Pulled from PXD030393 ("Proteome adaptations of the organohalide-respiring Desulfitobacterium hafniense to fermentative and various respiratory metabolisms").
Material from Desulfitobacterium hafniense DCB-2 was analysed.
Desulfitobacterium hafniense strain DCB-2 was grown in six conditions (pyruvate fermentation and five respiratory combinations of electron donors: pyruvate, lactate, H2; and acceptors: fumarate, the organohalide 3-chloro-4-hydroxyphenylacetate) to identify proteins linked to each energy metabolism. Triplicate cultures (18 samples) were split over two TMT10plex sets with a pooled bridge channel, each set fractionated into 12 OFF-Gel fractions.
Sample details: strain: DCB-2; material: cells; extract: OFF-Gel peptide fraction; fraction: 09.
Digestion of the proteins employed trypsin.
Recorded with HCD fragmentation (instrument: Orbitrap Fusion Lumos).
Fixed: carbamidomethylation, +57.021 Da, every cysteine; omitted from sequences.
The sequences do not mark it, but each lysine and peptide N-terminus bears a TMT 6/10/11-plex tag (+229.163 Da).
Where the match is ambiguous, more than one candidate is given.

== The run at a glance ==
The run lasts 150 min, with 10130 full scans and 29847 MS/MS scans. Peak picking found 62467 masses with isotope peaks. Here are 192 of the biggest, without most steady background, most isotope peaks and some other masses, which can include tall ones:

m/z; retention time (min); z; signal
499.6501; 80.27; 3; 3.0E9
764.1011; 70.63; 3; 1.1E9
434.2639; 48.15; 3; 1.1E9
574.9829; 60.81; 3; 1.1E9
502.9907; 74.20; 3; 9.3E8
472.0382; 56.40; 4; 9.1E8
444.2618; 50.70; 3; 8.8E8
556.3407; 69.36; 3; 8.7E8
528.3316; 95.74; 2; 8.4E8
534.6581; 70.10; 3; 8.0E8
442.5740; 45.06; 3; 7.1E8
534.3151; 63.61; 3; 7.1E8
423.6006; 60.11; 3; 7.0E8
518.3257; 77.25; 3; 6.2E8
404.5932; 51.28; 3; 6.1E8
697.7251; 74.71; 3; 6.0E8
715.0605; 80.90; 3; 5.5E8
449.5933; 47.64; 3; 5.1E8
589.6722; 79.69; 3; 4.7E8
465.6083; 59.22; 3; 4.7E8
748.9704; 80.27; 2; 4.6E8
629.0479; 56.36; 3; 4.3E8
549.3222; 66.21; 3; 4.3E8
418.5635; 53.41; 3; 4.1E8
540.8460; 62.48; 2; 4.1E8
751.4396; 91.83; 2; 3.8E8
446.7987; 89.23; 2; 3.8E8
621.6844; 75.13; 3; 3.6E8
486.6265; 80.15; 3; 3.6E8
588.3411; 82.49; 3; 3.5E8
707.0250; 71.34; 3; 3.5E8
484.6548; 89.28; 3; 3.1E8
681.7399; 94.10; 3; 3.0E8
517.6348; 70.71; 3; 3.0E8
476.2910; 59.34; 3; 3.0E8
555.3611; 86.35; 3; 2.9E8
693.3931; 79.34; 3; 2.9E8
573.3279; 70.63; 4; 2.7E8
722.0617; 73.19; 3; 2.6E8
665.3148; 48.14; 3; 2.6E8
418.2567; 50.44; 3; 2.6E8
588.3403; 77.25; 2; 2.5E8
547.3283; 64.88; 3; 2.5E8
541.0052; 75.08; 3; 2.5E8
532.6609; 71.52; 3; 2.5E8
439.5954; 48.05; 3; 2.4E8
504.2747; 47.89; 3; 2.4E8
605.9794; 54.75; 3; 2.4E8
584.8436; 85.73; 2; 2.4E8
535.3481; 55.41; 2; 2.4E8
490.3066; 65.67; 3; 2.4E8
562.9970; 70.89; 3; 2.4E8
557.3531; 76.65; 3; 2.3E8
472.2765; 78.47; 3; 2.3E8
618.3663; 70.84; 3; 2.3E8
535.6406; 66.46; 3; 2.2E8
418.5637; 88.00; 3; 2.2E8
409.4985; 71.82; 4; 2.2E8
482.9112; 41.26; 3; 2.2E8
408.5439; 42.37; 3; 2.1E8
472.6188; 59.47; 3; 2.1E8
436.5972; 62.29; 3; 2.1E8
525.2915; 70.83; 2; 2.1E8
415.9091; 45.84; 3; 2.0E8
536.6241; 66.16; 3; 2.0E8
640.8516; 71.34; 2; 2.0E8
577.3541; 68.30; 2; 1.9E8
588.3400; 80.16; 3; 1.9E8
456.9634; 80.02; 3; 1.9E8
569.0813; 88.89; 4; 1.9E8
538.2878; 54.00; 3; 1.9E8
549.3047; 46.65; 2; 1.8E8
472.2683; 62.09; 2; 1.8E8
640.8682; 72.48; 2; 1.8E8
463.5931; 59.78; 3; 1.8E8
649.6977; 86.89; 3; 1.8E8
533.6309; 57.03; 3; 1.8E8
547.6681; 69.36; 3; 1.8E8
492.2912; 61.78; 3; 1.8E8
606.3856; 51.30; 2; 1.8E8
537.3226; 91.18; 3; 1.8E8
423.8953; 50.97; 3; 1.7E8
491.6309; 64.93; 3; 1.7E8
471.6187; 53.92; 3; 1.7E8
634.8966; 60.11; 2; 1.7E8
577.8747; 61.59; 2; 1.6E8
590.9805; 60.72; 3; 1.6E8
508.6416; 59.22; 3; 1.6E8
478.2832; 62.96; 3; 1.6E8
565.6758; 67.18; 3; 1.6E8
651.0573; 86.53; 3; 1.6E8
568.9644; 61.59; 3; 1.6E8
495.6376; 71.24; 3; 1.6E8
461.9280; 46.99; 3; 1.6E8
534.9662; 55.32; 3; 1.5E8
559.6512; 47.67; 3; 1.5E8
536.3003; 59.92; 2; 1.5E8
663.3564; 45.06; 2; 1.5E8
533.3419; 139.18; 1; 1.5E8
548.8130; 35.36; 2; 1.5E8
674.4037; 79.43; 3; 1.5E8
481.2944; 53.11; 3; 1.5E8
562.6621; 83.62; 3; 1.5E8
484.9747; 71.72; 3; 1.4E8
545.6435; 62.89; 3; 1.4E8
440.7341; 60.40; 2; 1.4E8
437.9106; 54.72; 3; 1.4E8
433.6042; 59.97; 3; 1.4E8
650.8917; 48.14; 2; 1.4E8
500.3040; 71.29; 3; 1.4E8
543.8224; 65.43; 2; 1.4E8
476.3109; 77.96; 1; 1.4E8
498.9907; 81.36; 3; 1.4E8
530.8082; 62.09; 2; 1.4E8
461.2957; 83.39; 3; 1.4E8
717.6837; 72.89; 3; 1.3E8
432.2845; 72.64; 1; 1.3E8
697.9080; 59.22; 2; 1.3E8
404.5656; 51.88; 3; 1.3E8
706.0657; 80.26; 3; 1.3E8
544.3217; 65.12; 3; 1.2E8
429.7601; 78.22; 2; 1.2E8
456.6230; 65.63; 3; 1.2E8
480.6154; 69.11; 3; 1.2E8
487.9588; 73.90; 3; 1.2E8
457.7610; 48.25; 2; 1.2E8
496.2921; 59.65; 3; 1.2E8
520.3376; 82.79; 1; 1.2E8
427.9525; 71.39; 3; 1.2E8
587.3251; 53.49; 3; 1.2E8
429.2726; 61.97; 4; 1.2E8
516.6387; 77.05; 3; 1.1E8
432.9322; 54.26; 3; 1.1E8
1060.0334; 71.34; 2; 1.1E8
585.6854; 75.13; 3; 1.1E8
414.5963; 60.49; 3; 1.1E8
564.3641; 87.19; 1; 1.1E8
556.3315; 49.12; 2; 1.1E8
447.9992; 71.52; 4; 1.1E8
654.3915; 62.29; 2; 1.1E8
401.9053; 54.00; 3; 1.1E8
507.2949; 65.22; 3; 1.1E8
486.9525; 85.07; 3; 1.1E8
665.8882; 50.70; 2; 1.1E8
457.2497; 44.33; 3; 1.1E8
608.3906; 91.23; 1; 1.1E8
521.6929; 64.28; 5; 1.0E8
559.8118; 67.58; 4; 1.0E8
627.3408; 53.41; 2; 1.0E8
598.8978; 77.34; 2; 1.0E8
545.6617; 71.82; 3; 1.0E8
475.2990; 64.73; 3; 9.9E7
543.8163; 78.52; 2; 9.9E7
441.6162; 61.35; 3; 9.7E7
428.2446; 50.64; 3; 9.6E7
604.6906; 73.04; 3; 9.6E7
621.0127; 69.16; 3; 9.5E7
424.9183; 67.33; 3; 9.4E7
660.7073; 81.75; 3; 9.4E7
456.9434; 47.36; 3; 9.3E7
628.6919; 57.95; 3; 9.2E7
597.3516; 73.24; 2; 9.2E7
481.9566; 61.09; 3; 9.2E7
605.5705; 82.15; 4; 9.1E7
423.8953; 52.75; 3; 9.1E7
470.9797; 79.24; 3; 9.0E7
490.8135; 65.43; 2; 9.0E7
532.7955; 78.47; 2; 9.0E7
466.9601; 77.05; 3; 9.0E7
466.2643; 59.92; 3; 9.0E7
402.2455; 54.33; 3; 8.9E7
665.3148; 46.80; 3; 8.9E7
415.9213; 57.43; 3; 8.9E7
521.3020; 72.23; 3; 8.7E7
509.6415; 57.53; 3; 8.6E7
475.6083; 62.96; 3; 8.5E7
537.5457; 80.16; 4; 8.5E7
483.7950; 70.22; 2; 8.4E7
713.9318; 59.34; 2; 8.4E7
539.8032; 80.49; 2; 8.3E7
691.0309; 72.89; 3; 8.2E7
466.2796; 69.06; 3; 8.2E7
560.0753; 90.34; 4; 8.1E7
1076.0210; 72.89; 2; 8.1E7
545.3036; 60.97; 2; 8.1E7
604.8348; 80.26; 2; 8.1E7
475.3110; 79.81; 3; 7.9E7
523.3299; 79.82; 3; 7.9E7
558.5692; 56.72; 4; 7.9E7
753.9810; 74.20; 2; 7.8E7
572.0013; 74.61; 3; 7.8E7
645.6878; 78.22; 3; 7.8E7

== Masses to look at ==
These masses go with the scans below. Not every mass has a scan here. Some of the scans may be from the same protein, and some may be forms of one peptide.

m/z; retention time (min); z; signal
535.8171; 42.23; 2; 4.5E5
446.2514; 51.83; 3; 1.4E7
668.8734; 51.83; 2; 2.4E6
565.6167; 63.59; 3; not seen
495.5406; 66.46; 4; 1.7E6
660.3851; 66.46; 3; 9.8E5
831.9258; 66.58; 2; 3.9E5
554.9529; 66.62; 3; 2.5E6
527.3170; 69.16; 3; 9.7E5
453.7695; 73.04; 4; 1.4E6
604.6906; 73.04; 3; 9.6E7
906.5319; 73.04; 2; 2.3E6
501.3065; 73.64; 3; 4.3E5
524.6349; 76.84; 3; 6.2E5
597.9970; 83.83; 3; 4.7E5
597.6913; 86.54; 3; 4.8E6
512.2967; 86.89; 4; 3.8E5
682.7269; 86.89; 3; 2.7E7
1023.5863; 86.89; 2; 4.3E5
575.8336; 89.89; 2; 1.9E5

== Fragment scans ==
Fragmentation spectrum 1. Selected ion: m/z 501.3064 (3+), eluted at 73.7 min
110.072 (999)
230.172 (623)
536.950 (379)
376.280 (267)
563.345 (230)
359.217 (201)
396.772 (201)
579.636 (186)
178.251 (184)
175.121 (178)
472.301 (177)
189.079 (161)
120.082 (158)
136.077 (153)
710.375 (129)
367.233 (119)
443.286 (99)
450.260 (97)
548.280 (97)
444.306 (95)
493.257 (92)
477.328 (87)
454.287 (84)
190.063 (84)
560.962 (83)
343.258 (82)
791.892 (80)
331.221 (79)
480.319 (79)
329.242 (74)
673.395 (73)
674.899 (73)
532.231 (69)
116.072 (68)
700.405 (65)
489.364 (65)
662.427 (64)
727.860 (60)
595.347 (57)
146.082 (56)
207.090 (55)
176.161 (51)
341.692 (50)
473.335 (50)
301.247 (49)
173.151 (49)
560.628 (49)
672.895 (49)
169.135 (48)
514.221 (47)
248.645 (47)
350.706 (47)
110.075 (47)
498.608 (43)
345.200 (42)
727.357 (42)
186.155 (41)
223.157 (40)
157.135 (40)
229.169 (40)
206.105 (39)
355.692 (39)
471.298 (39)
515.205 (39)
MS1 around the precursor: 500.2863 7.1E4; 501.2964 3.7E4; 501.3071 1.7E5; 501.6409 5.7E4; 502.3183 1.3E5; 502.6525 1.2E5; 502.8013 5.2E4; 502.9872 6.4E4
Annotated peaks:
mz,ion
175.121,y1 +R
396.772,y4 2+ +IFK
454.287,y5 2+ +D
367.233,b1 +H
480.319,b2 +I
595.347,b3 +D
710.375,b4 +D
355.692,b4 2+
662.427,y3-NH3
110.072,H immonium
120.082,F immonium
230.172,whole tag
Proposed peptide: HIDDIFKR
Confidence: fairly high
Source protein: Adenylosuccinate lyase (Dhaf_4928, B8G0I6)

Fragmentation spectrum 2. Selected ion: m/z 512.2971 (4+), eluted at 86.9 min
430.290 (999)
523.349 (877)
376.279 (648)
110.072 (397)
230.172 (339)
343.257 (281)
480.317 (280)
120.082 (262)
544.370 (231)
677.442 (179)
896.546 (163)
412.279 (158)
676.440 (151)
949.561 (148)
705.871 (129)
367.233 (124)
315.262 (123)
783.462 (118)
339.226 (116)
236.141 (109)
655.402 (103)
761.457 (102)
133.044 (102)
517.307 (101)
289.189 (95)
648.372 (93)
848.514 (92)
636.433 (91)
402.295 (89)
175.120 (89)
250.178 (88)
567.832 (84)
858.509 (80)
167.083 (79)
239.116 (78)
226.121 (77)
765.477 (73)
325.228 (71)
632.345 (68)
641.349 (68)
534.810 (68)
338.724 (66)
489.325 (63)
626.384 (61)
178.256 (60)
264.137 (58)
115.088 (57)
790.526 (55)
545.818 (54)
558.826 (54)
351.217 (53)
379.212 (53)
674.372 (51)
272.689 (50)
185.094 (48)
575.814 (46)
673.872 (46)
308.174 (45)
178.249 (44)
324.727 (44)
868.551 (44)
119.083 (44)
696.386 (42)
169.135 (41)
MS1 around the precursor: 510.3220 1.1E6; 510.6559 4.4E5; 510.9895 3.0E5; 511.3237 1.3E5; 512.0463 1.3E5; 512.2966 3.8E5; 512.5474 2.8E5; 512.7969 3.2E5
Annotated peaks:
mz,ion
376.279,y1 +K
523.349,y2 +F
636.433,y3 +L
765.477,y4 +E
575.814,y7 2+ +HTM[+15.9949]
696.386,y10 2+ +AGL
343.257,b1 +I
430.290,b2 +S
655.402,b4 +PQ
783.462,b6 +AG
896.546,b7 +L
517.307,b8 2+ +H
567.832,b9 2+ +T
641.349,b10 2+ +M[+15.9949]
705.871,b11 2+ +E
848.514,y5-CH4SO
949.561,y6-CH4SO
412.279,b2-H2O
558.826,b9-H2O 2+
315.262,a1
402.295,a2
868.551,a7
167.083,internal SP-H2O
185.094,internal SP
226.121,internal PQ
239.116,internal HT
308.174,internal GLH
379.212,internal AGLH
110.072,H immonium
120.082,F immonium
230.172,whole tag
Proposed peptide: ISPQAGLHTM[+15.9949]ELFK
Confidence: high
Source protein: Nitrate reductase (napA, B8G227)

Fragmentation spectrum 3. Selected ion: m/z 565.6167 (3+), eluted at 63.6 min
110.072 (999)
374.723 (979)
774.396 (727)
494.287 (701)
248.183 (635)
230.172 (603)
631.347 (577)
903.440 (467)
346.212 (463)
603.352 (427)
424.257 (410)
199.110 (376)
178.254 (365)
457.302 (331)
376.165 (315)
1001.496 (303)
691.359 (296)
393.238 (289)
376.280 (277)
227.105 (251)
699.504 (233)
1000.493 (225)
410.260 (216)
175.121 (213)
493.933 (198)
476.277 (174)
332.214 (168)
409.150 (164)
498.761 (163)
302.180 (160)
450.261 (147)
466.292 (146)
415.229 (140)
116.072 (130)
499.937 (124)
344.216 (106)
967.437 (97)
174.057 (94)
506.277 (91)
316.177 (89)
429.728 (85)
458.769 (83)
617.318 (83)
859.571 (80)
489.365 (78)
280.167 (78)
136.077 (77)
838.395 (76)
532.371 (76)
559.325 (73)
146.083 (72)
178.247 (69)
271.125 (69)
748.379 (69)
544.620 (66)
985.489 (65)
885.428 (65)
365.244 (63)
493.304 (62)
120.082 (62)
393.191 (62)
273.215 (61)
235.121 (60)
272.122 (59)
Annotated peaks:
mz,ion
175.121,y1 +R
393.191,y2 +W[+31.9898]
506.277,y3 +L
691.359,y5 +GQ
838.395,y6 +M[+15.9949]
967.437,y7 +E
393.238,b1 +Y
494.287,b2 +T
631.347,b3 +H
316.177,b3 2+
376.165,y2-NH3
774.396,y6-CH4SO
903.440,y7-CH4SO
1000.493,y8-CH4SO
476.277,b2-H2O
365.244,a1
466.292,a2
603.352,a3
110.072,H immonium
136.077,Y immonium
230.172,whole tag
Proposed peptide: YTHPEM[+15.9949]GQLW[+31.9898]R
Confidence: fairly high
Source protein: Adenylosuccinate lyase (Dhaf_4928, B8G0I6)

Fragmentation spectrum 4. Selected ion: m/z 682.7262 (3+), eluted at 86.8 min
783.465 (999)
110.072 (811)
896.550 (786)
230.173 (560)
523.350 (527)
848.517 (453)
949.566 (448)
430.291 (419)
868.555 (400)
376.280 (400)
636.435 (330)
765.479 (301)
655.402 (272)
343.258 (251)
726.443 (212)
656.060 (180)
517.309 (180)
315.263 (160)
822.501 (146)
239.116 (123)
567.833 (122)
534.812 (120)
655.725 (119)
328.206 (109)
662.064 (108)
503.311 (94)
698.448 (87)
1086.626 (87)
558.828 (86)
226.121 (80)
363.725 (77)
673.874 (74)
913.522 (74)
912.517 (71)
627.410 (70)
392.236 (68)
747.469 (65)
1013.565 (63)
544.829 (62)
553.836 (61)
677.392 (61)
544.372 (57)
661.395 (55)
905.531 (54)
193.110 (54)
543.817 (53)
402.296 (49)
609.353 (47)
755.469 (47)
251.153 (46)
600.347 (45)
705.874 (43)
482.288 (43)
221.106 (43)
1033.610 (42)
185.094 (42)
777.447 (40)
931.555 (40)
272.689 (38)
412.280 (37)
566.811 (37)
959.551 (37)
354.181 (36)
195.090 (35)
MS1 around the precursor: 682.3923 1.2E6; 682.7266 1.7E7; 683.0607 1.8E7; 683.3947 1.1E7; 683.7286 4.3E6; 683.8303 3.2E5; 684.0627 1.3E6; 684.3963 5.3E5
Same neutral mass as scan 2, in a different charge state and at about the same time. The peaks in common include scan 2's b7, b8 2+, b9 2+, b11 2+, y1, y2, y3 and y4.
Annotated peaks:
mz,ion
376.280,y1 +K
523.350,y2 +F
636.435,y3 +L
765.479,y4 +E
912.517,y5 +M[+15.9949]
1013.565,y6 +T
343.258,b1 +I
430.291,b2 +S
655.402,b4 +PQ
726.443,b5 +A
783.465,b6 +G
896.550,b7 +L
1033.610,b8 +H
517.309,b8 2+
567.833,b9 2+ +T
705.874,b11 2+ +M[+15.9949]E
747.469,y4-H2O
848.517,y5-CH4SO
949.566,y6-CH4SO
1086.626,y7-CH4SO
566.811,y7-H2O 2+
412.280,b2-H2O
558.828,b9-H2O 2+
315.263,a1
402.296,a2
627.410,a4
698.448,a5
755.469,a6
868.555,a7
661.395,parent-CH4SO 3+
185.094,internal SP
221.106,internal HT-H2O
226.121,internal PQ
239.116,internal HT
251.153,internal LH
354.181,internal PQAG
110.072,H immonium
230.173,whole tag
913.522,y5 isotope
Proposed peptide: ISPQAGLHTM[+15.9949]ELFK
Confidence: high
Source protein: Nitrate reductase (napA, B8G227)

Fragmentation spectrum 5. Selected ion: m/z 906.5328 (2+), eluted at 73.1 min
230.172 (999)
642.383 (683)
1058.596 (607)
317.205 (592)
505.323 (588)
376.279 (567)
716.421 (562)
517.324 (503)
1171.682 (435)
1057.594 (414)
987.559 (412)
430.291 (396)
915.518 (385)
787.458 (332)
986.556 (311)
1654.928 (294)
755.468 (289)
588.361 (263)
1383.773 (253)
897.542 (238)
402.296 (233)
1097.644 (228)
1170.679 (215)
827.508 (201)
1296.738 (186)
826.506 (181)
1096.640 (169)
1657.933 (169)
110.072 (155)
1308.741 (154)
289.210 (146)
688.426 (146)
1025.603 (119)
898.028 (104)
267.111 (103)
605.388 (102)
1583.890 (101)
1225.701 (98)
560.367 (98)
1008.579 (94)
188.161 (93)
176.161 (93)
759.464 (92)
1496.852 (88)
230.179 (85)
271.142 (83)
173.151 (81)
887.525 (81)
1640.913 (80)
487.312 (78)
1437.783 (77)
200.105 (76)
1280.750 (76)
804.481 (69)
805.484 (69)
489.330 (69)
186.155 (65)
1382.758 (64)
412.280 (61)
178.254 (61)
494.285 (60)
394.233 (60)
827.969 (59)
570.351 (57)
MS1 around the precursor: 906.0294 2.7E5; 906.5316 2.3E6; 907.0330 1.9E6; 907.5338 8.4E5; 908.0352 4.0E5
Annotated peaks:
mz,ion
376.279,y1 +K
505.323,y2 +E
642.383,y3 +H
755.468,y4 +L
826.506,y5 +A
897.542,y6 +A
1025.603,y7 +Q
1096.640,y8 +A
317.205,b1 +S
430.291,b2 +I
517.324,b3 +S
588.361,b4 +A
716.421,b5 +Q
787.458,b6 +A
915.518,b7 +Q
986.556,b8 +A
1057.594,b9 +A
1170.679,b10 +L
487.312,y2-H2O
1008.579,y7-NH3
412.280,b2-H2O
570.351,b4-H2O
289.210,a1
402.296,a2
489.330,a3
560.367,a4
688.426,a5
759.464,a6
887.525,a7
200.105,internal AQ
267.111,internal HE
271.142,internal AQA
110.072,H immonium
230.172,whole tag
1097.644,y8 isotope
Proposed peptide: SISAQAQAALHEK
Confidence: high
Source protein: Binding-protein-dependent transport systems inner membrane component (Dhaf_3020, B8FZY2)

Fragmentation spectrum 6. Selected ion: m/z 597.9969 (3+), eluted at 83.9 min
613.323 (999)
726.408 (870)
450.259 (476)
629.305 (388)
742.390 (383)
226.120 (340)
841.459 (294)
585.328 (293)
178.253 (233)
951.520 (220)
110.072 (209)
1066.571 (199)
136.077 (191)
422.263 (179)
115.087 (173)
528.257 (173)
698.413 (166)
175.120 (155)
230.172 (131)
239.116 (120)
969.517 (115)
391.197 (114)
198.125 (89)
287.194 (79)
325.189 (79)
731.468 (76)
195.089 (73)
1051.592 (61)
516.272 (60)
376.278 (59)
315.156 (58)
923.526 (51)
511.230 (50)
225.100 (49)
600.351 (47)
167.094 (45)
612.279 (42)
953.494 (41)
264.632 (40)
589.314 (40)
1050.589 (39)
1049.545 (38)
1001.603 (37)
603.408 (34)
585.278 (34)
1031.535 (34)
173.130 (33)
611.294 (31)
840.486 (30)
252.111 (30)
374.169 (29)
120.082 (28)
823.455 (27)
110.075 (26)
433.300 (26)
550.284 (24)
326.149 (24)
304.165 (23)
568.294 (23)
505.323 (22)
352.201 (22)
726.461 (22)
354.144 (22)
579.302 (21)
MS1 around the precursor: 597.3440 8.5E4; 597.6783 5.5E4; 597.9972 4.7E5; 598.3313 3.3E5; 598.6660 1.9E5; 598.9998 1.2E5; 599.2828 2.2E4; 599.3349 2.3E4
Annotated peaks:
mz,ion
175.120,y1 +R
304.165,y2 +E
391.197,y3 +S
528.257,y4 +H
264.632,y4 2+
629.305,y5 +T
315.156,y5 2+
742.390,y6 +I
841.459,y7 +V
969.517,y8 +Q
1066.571,y9 +P
287.194,b1 +G
450.259,b2 +Y
613.323,b3 +Y
726.408,b4 +L
823.455,b5 +P
951.520,b6 +Q
1050.589,b7 +V
374.169,y3-NH3
511.230,y4-NH3
611.294,y5-H2O
612.279,y5-NH3
1049.545,y9-NH3
422.263,a2
585.328,a3
698.413,a4
923.526,a6
198.125,internal PQ-CO
225.100,internal HS
226.120,internal PQ
239.116,internal TH
325.189,internal PQV
326.149,internal THS
352.201,internal ITH
354.144,internal HSE
110.072,H immonium
136.077,Y immonium
230.172,whole tag
Proposed peptide: GYYLPQVITHSER
Confidence: high
Source protein: Nitrate reductase (napA, B8G227)

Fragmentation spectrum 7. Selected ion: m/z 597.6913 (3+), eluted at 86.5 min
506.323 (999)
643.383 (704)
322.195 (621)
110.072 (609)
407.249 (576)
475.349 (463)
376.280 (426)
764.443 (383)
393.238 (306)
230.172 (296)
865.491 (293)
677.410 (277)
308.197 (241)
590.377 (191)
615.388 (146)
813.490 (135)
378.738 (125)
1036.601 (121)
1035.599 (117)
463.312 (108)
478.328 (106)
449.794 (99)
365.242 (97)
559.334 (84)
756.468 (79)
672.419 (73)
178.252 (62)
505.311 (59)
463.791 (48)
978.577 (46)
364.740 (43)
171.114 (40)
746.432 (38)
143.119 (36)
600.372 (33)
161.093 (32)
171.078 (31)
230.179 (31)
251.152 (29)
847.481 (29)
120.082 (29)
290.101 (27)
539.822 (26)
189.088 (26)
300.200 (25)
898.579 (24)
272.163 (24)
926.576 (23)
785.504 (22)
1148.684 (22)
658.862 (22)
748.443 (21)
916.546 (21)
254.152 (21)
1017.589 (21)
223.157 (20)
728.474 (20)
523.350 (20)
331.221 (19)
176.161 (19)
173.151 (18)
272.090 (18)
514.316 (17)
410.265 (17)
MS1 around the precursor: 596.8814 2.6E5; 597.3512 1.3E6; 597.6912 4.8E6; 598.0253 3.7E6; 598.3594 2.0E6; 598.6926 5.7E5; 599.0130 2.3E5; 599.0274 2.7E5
Annotated peaks:
mz,ion
376.280,y1 +K
475.349,y2 +V
590.377,y3 +D
677.410,y4 +S
764.443,y5 +S
865.491,y6 +T
978.577,y7 +L
1035.599,y8 +G
1148.684,y9 +L
393.238,b1 +Y
506.323,b2 +L
643.383,b3 +H
322.195,b3 2+
756.468,b4 +L
378.738,b4 2+
813.490,b5 +G
407.249,b5 2+
926.576,b6 +L
463.791,b6 2+
514.316,b7 2+ +T
658.862,b10 2+ +SSD
746.432,y5-H2O
847.481,y6-H2O
1017.589,y8-H2O
505.311,b7-H2O 2+
365.242,a1
478.328,a2
615.388,a3
728.474,a4
898.579,a6
143.119,internal LG-CO
161.093,internal TS-CO
171.078,internal TS-H2O
171.114,internal LG
189.088,internal TS
223.157,internal LH-CO
251.152,internal LH
254.152,internal GLT-H2O
272.090,internal SSD-H2O
272.163,internal GLT
290.101,internal SSD
110.072,H immonium
230.172,whole tag
1036.601,y8 isotope
Proposed peptide: YLHLGLTSSDVK
Confidence: high
Source protein: Adenylosuccinate lyase (Dhaf_4928, B8G0I6)

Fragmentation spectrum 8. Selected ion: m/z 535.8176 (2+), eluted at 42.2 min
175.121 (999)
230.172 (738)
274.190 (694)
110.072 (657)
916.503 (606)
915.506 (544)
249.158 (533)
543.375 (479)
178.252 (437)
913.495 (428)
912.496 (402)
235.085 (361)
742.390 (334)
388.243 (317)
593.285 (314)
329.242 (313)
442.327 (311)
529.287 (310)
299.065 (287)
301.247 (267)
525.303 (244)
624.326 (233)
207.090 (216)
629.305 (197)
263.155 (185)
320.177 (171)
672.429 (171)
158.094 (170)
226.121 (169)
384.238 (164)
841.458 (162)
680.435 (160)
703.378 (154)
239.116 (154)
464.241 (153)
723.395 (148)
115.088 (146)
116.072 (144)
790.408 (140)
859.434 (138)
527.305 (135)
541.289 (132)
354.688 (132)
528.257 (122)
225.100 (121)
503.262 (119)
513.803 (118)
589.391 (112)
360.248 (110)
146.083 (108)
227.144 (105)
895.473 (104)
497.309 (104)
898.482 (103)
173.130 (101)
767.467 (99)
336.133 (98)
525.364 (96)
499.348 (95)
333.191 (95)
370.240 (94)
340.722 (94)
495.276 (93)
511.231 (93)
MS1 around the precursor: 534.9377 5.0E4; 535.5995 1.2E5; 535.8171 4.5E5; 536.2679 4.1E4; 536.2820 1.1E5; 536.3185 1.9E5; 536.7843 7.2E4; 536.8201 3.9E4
Compared with scan 6, this peptide measures about 721.35 Da lighter. Recurring here: scan 6's y1, y4, y5 and y6. Moved by the same mass: scan 6's b7 to 329.242 (b1 here).
Annotated peaks:
mz,ion
175.121,y1 +R
528.257,y4 +HSE
629.305,y5 +T
742.390,y6 +I
329.242,b1 +V
442.327,b2 +I
543.375,b3 +T
680.435,b4 +H
340.722,b4 2+
767.467,b5 +S
384.238,b5 2+
158.094,y1-NH3
511.231,y4-NH3
525.364,b3-H2O
301.247,a1
527.305,parent-NH3 2+
110.072,H immonium
230.172,whole tag
Proposed peptide: VITHSER
Confidence: high
Source protein: Nitrate reductase (napA, B8G227)

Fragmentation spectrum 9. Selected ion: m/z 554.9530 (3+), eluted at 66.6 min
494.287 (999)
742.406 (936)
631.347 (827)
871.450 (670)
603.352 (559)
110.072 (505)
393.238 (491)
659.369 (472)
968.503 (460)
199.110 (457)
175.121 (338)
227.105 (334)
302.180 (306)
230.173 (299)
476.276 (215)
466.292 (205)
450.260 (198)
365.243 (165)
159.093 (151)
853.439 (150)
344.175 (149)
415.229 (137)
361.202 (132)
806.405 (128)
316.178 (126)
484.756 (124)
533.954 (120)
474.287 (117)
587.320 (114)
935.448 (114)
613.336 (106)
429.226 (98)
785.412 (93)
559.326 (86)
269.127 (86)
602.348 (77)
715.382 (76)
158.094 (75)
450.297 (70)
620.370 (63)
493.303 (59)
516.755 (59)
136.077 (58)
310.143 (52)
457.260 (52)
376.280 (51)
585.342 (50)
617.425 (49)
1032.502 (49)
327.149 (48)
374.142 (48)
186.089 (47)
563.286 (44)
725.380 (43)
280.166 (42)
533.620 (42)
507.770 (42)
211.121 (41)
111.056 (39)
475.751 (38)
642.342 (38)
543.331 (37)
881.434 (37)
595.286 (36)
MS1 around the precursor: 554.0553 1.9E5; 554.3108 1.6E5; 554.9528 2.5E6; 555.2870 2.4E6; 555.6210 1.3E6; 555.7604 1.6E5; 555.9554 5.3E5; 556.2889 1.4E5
Compared with scan 3, this peptide measures about 31.99 Da lighter. The peaks in common include scan 3's b1, b2, b3, b3 2+ and y1. Moved by the same mass: scan 3's y2 to 361.202, y3 to 474.287, y5 to 659.369, y6 to 806.405, y7 to 935.448.
Annotated peaks:
mz,ion
175.121,y1 +R
361.202,y2 +W
474.287,y3 +L
602.348,y4 +Q
659.369,y5 +G
806.405,y6 +M[+15.9949]
935.448,y7 +E
1032.502,y8 +P
516.755,y8 2+
393.238,b1 +Y
494.287,b2 +T
631.347,b3 +H
316.178,b3 2+
429.226,b5 2+ +PE
595.286,b8 2+ +M[+15.9949]GQ
158.094,y1-NH3
344.175,y2-NH3
457.260,y3-NH3
642.342,y5-NH3
742.406,y6-CH4SO
871.450,y7-CH4SO
968.503,y8-CH4SO
484.756,y8-CH4SO 2+
476.276,b2-H2O
613.336,b3-H2O
365.243,a1
466.292,a2
603.352,a3
533.620,parent-CH4SO 3+
186.089,internal GQ
199.110,internal PE-CO
227.105,internal PE
374.142,internal PEM[+15.9949]
110.072,H immonium
136.077,Y immonium
159.093,W immonium
230.173,whole tag
Proposed peptide: YTHPEM[+15.9949]GQLWR
Confidence: high
Source protein: Adenylosuccinate lyase (Dhaf_4928, B8G0I6)

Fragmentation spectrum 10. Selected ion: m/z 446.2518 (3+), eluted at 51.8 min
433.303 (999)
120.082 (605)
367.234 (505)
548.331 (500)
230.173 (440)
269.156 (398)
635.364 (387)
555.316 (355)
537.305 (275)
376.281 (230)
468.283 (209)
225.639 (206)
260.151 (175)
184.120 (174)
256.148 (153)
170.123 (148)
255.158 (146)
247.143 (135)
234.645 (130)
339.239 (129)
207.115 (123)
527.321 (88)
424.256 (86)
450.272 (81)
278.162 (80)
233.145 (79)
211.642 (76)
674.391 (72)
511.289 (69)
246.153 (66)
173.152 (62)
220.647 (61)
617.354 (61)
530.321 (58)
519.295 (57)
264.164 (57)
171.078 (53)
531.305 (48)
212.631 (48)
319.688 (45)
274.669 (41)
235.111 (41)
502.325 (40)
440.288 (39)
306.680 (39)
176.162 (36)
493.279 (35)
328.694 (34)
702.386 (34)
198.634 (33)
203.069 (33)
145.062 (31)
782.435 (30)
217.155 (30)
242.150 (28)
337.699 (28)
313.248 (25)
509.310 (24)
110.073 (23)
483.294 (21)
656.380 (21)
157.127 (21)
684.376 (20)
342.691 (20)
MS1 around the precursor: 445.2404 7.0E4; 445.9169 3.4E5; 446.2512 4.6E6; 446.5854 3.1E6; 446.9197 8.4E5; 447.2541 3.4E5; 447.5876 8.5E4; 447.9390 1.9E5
Annotated peaks:
mz,ion
376.281,y1 +K
433.303,y2 +G
217.155,y2 2+
548.331,y3 +N[+0.9840]
274.669,y3 2+
635.364,y4 +S
782.435,y5 +F
367.234,b1 +H
184.120,b1 2+
468.283,b2 +T
234.645,b2 2+
555.316,b3 +S
278.162,b3 2+
702.386,b4 +F
530.321,y3-H2O
531.305,y3-NH3
617.354,y4-H2O
450.272,b2-H2O
225.639,b2-H2O 2+
537.305,b3-H2O
269.156,b3-H2O 2+
684.376,b4-H2O
342.691,b4-H2O 2+
339.239,a1
440.288,a2
527.321,a3
674.391,a4
203.069,internal SN[+0.9840]
207.115,internal SF-CO
235.111,internal SF
110.073,H immonium
120.082,F immonium
230.173,whole tag
Proposed peptide: HTSFSN[+0.9840]GK
Confidence: high
Source protein: Nitrate reductase (napA, B8G227)

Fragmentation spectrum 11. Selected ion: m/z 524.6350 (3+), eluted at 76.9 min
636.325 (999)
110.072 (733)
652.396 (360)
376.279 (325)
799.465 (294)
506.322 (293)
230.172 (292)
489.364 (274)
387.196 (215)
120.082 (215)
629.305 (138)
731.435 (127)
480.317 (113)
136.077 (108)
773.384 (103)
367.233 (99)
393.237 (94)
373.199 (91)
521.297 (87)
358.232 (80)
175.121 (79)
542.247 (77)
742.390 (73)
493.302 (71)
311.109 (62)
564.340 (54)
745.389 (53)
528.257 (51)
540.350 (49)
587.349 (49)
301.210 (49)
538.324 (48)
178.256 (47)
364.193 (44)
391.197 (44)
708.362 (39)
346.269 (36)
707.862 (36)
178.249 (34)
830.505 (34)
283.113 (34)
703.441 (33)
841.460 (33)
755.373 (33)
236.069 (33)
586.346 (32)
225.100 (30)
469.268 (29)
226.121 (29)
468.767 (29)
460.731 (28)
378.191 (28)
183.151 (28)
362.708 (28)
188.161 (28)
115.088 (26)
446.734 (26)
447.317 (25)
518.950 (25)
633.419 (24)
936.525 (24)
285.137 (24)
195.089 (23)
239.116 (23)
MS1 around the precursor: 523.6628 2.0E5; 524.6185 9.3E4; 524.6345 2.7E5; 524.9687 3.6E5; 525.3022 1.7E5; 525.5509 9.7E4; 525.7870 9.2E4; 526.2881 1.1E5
Compared with scan 6, this peptide measures about 220.09 Da lighter. Shared peaks include that scan's y1, y3, y4, y5, y6 and y7. Moved by the same mass: that scan's b3 to 393.237 (b1 here), b4 to 506.322 (b2 here), b6 to 731.435 (b4 here), b7 to 830.505 (b5 here).
Annotated peaks:
mz,ion
175.121,y1 +R
391.197,y3 +SE
528.257,y4 +H
629.305,y5 +T
742.390,y6 +I
841.460,y7 +V
393.237,b1 +Y
506.322,b2 +L
731.435,b4 +PQ
830.505,b5 +V
703.441,a4
110.072,H immonium
136.077,Y immonium
230.172,whole tag
Proposed peptide: YLPQVITHSER
Confidence: high
Source protein: Nitrate reductase (napA, B8G227)

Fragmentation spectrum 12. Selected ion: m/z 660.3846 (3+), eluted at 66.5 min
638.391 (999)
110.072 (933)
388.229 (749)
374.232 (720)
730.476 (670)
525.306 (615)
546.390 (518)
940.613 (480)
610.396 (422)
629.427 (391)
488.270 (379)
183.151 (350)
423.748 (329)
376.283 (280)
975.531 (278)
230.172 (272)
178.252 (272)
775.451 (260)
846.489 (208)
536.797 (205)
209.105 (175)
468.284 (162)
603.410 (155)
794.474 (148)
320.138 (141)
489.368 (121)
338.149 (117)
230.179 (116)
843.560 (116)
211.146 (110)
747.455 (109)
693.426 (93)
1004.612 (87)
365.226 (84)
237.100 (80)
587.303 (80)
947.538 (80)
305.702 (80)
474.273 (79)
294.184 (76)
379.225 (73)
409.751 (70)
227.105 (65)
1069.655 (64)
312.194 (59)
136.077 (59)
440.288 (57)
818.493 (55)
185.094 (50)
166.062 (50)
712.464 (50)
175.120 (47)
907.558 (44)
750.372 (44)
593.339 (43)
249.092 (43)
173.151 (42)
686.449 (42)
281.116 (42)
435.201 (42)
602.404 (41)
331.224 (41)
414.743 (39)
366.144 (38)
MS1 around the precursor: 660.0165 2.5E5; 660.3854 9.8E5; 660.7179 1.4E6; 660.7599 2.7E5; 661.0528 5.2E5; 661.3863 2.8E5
Annotated peaks:
mz,ion
376.283,y1 +K
489.368,y2 +L
546.390,y3 +G
693.426,y4 +M[+15.9949]
794.474,y5 +T
907.558,y6 +I
1004.612,y7 +P
331.224,b1 +T
468.284,b2 +H
525.306,b3 +G
638.391,b4 +I
775.451,b5 +H
388.229,b5 2+
846.489,b6 +A
423.748,b6 2+
975.531,b7 +E
488.270,b7 2+
536.797,b8 2+ +P
593.339,b9 2+ +I
629.427,y4-CH4SO
730.476,y5-CH4SO
843.560,y6-CH4SO
940.613,y7-CH4SO
1069.655,y8-CH4SO
379.225,b5-H2O 2+
414.743,b6-H2O 2+
440.288,a2
610.396,a4
747.455,a5
818.493,a6
947.538,a7
183.151,internal PI-CO
209.105,internal HA
211.146,internal PI
227.105,internal EP
249.092,internal TM[+15.9949]
294.184,internal PIT-H2O
312.194,internal PIT
320.138,internal HAE-H2O
338.149,internal HAE
435.201,internal HAEP
110.072,H immonium
230.172,whole tag
Proposed peptide: THGIHAEPITM[+15.9949]GLK
Confidence: high
Source protein: a variant or close relative of Adenylosuccinate lyase (Dhaf_4928, B8G0I6)

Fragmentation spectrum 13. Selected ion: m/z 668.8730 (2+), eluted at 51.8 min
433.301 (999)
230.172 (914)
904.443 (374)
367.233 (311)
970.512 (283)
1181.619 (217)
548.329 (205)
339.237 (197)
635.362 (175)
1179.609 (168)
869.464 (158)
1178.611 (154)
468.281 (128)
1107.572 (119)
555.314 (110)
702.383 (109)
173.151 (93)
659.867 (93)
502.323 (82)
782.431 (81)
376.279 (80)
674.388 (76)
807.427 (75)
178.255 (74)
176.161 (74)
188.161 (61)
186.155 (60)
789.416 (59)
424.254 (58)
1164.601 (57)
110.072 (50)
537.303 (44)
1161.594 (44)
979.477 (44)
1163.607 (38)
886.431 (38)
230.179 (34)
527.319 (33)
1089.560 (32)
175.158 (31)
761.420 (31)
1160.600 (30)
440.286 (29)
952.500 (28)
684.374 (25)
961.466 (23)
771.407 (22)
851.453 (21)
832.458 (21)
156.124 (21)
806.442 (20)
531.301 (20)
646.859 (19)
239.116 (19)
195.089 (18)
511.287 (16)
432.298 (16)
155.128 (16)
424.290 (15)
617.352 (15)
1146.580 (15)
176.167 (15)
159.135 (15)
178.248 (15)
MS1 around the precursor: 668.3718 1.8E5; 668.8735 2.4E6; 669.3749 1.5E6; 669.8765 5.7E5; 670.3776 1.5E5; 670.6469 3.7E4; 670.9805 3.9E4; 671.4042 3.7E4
Same neutral mass as scan 10, at another charge and at about the same time. Shared peaks include that scan's b2, b3, b4, y1, y2, y3, y4 and y5.
Annotated peaks:
mz,ion
376.279,y1 +K
433.301,y2 +G
548.329,y3 +N[+0.9840]
635.362,y4 +S
782.431,y5 +F
869.464,y6 +S
970.512,y7 +T
367.233,b1 +H
468.281,b2 +T
555.314,b3 +S
702.383,b4 +F
789.416,b5 +S
904.443,b6 +N[+0.9840]
961.466,b7 +G
531.301,y3-NH3
617.352,y4-H2O
851.453,y6-H2O
952.500,y7-H2O
537.303,b3-H2O
684.374,b4-H2O
771.407,b5-H2O
886.431,b6-H2O
339.237,a1
440.286,a2
527.319,a3
674.388,a4
761.420,a5
659.867,parent-H2O 2+
110.072,H immonium
230.172,whole tag
Proposed peptide: HTSFSN[+0.9840]GK
Confidence: high
Source protein: Nitrate reductase (napA, B8G227)

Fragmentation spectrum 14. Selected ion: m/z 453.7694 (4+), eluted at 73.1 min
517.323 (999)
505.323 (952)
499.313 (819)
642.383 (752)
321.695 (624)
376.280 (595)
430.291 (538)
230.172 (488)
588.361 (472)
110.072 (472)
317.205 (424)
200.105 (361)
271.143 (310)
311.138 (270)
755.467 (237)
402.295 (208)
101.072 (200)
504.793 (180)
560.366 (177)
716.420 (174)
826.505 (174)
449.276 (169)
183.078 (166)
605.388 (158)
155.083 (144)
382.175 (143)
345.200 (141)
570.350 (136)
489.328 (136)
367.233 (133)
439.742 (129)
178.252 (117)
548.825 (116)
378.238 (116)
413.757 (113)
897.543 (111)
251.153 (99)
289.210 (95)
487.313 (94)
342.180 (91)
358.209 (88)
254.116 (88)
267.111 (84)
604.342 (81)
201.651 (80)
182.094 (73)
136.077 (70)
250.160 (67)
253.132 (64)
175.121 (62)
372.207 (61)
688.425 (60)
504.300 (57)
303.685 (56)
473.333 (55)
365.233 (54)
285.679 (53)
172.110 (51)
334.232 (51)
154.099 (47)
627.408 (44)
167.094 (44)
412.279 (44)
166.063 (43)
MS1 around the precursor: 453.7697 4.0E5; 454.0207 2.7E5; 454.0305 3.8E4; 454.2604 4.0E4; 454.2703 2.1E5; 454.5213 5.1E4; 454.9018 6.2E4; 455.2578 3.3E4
Same neutral mass as scan 5, at another charge and at about the same time. Shared peaks include scan 5's b4, b5, y1, y2, y3, y4, y5 and y6.
Annotated peaks:
mz,ion
376.280,y1 +K
505.323,y2 +E
642.383,y3 +H
321.695,y3 2+
755.467,y4 +L
378.238,y4 2+
826.505,y5 +A
413.757,y5 2+
897.543,y6 +A
449.276,y6 2+
548.825,y8 2+ +AQ
317.205,b1 +S
430.291,b2 +I
517.323,b3 +S
588.361,b4 +A
716.420,b5 +Q
487.313,y2-H2O
504.300,y7-H2O 2+
504.793,y7-NH3 2+
604.342,y9-NH3 2+
412.279,b2-H2O
499.313,b3-H2O
570.350,b4-H2O
289.210,a1
402.295,a2
489.328,a3
560.366,a4
688.425,a5
172.110,internal AQ-CO
200.105,internal AQ
251.153,internal LH
267.111,internal HE
271.143,internal AQA
342.180,internal AQAA
101.072,Q immonium
110.072,H immonium
230.172,whole tag
Proposed peptide: SISAQAQAALHEK
Confidence: high
Source protein: Binding-protein-dependent transport systems inner membrane component (Dhaf_3020, B8FZY2)

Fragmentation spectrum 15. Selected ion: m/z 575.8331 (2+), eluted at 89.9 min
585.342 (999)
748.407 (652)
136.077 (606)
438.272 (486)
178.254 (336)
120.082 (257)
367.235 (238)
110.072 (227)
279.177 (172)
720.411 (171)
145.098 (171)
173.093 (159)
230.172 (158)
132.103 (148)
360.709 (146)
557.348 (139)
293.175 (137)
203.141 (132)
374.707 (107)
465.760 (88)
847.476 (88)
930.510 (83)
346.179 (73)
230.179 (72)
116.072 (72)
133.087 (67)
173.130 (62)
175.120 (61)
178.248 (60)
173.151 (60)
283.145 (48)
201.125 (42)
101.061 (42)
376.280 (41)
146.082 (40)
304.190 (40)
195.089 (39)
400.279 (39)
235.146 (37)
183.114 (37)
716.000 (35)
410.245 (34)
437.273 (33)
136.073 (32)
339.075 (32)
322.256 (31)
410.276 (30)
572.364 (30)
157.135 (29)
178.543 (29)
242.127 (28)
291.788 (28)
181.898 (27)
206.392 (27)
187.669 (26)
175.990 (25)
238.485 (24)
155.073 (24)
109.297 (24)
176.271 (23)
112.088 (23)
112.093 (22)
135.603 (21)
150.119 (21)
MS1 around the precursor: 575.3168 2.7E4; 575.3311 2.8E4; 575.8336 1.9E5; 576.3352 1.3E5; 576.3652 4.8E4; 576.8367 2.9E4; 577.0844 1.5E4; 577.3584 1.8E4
Annotated peaks:
mz,ion
132.103,y1 +L
203.141,y2 +A
304.190,y3 +T
367.235,b1 +H
438.272,b2 +A
585.342,b3 +F
748.407,b4 +Y
374.707,b4 2+
847.476,b5 +V
930.510,b6-H2O
465.760,b6-H2O 2+
410.276,a2
557.348,a3
720.411,a4
145.098,internal TA-CO
173.093,internal TA
173.130,internal VT-CO
183.114,internal VT-H2O
201.125,internal VT
110.072,H immonium
120.082,F immonium
136.077,Y immonium
230.172,whole tag
Proposed peptide: HAFYVTAL
Confidence: high
Source protein: a variant or close relative of Adenylosuccinate lyase (Dhaf_4928, B8G0I6)

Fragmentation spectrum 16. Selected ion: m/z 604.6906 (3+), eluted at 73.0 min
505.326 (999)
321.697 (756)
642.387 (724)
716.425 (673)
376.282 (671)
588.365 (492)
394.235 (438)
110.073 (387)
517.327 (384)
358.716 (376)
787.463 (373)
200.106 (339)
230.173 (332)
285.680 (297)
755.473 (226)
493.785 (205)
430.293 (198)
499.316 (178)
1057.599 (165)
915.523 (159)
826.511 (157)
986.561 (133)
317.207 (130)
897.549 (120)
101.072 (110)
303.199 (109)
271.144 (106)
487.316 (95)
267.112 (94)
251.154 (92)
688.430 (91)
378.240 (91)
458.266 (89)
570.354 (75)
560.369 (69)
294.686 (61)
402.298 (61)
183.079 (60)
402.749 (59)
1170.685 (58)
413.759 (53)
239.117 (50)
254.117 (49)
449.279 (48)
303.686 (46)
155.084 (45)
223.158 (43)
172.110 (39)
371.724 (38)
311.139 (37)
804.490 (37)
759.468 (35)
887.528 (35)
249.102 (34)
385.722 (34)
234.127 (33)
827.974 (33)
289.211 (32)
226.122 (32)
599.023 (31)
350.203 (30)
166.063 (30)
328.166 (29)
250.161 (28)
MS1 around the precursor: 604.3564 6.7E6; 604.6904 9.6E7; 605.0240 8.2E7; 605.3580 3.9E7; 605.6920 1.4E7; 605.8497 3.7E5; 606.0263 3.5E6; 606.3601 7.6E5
Same neutral mass as scan 5, at another charge and at about the same time. Shared peaks include scan 5's b9, b10, y1, y2, y3, y4, y5 and y6.
Annotated peaks:
mz,ion
376.282,y1 +K
505.326,y2 +E
642.387,y3 +H
321.697,y3 2+
755.473,y4 +L
378.240,y4 2+
826.511,y5 +A
413.759,y5 2+
897.549,y6 +A
449.279,y6 2+
317.207,b1 +S
430.293,b2 +I
517.327,b3 +S
588.365,b4 +A
716.425,b5 +Q
787.463,b6 +A
915.523,b7 +Q
986.561,b8 +A
1057.599,b9 +A
1170.685,b10 +L
487.316,y2-H2O
499.316,b3-H2O
570.354,b4-H2O
289.211,a1
402.298,a2
560.369,a4
688.430,a5
759.468,a6
887.528,a7
599.023,parent-NH3 3+
172.110,internal AQ-CO
200.106,internal AQ
223.158,internal LH-CO
239.117,internal HE-CO
249.102,internal HE-H2O
251.154,internal LH
267.112,internal HE
271.144,internal AQA
328.166,internal QAQ
101.072,Q immonium
110.073,H immonium
230.173,whole tag
Proposed peptide: SISAQAQAALHEK
Confidence: high
Source protein: Binding-protein-dependent transport systems inner membrane component (Dhaf_3020, B8FZY2)

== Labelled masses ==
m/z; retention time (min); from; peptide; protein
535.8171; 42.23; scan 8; VITHSER; napA
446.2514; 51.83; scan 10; HTSFSN[+0.9840]GK; napA
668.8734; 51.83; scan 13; HTSFSN[+0.9840]GK; napA
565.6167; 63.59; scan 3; YTHPEM[+15.9949]GQLW[+31.9898]R; Adenylosuccinate lyase (B8G0I6)
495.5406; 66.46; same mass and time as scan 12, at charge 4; THGIHAEPITM[+15.9949]GLK; a variant or close relative of Adenylosuccinate lyase (B8G0I6)
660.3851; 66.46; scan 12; THGIHAEPITM[+15.9949]GLK; a variant or close relative of Adenylosuccinate lyase (B8G0I6)
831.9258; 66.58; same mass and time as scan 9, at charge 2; YTHPEM[+15.9949]GQLWR; Adenylosuccinate lyase (B8G0I6)
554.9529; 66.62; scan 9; YTHPEM[+15.9949]GQLWR; Adenylosuccinate lyase (B8G0I6)
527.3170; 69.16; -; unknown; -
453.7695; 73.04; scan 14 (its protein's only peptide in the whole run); SISAQAQAALHEK; Binding-protein-dependent transport systems inner membrane component (B8FZY2) (rests on one peptide)
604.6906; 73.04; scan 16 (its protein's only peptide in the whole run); SISAQAQAALHEK; Binding-protein-dependent transport systems inner membrane component (B8FZY2) (rests on one peptide)
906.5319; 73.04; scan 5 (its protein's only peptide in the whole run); SISAQAQAALHEK; Binding-protein-dependent transport systems inner membrane component (B8FZY2) (rests on one peptide)
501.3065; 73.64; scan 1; HIDDIFKR; Adenylosuccinate lyase (B8G0I6)
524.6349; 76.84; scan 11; YLPQVITHSER; napA
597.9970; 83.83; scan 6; GYYLPQVITHSER; napA
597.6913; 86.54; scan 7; YLHLGLTSSDVK; Adenylosuccinate lyase (B8G0I6)
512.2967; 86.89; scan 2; ISPQAGLHTM[+15.9949]ELFK; napA
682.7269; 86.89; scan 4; ISPQAGLHTM[+15.9949]ELFK; napA
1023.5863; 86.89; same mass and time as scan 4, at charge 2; ISPQAGLHTM[+15.9949]ELFK; napA
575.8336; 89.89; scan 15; HAFYVTAL; a variant or close relative of Adenylosuccinate lyase (B8G0I6)

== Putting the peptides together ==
- Scans 1, 3, 7, 9, 12 and 15: 5 peptides of Adenylosuccinate lyase (Dhaf_4928, B8G0I6) or of its close relatives.
- Scans 2, 4, 6, 8, 10, 11 and 13: 5 peptides of Nitrate reductase (napA, B8G227). These scans cover residues 93-105, 291-298 and 430-443 of its 758 residues.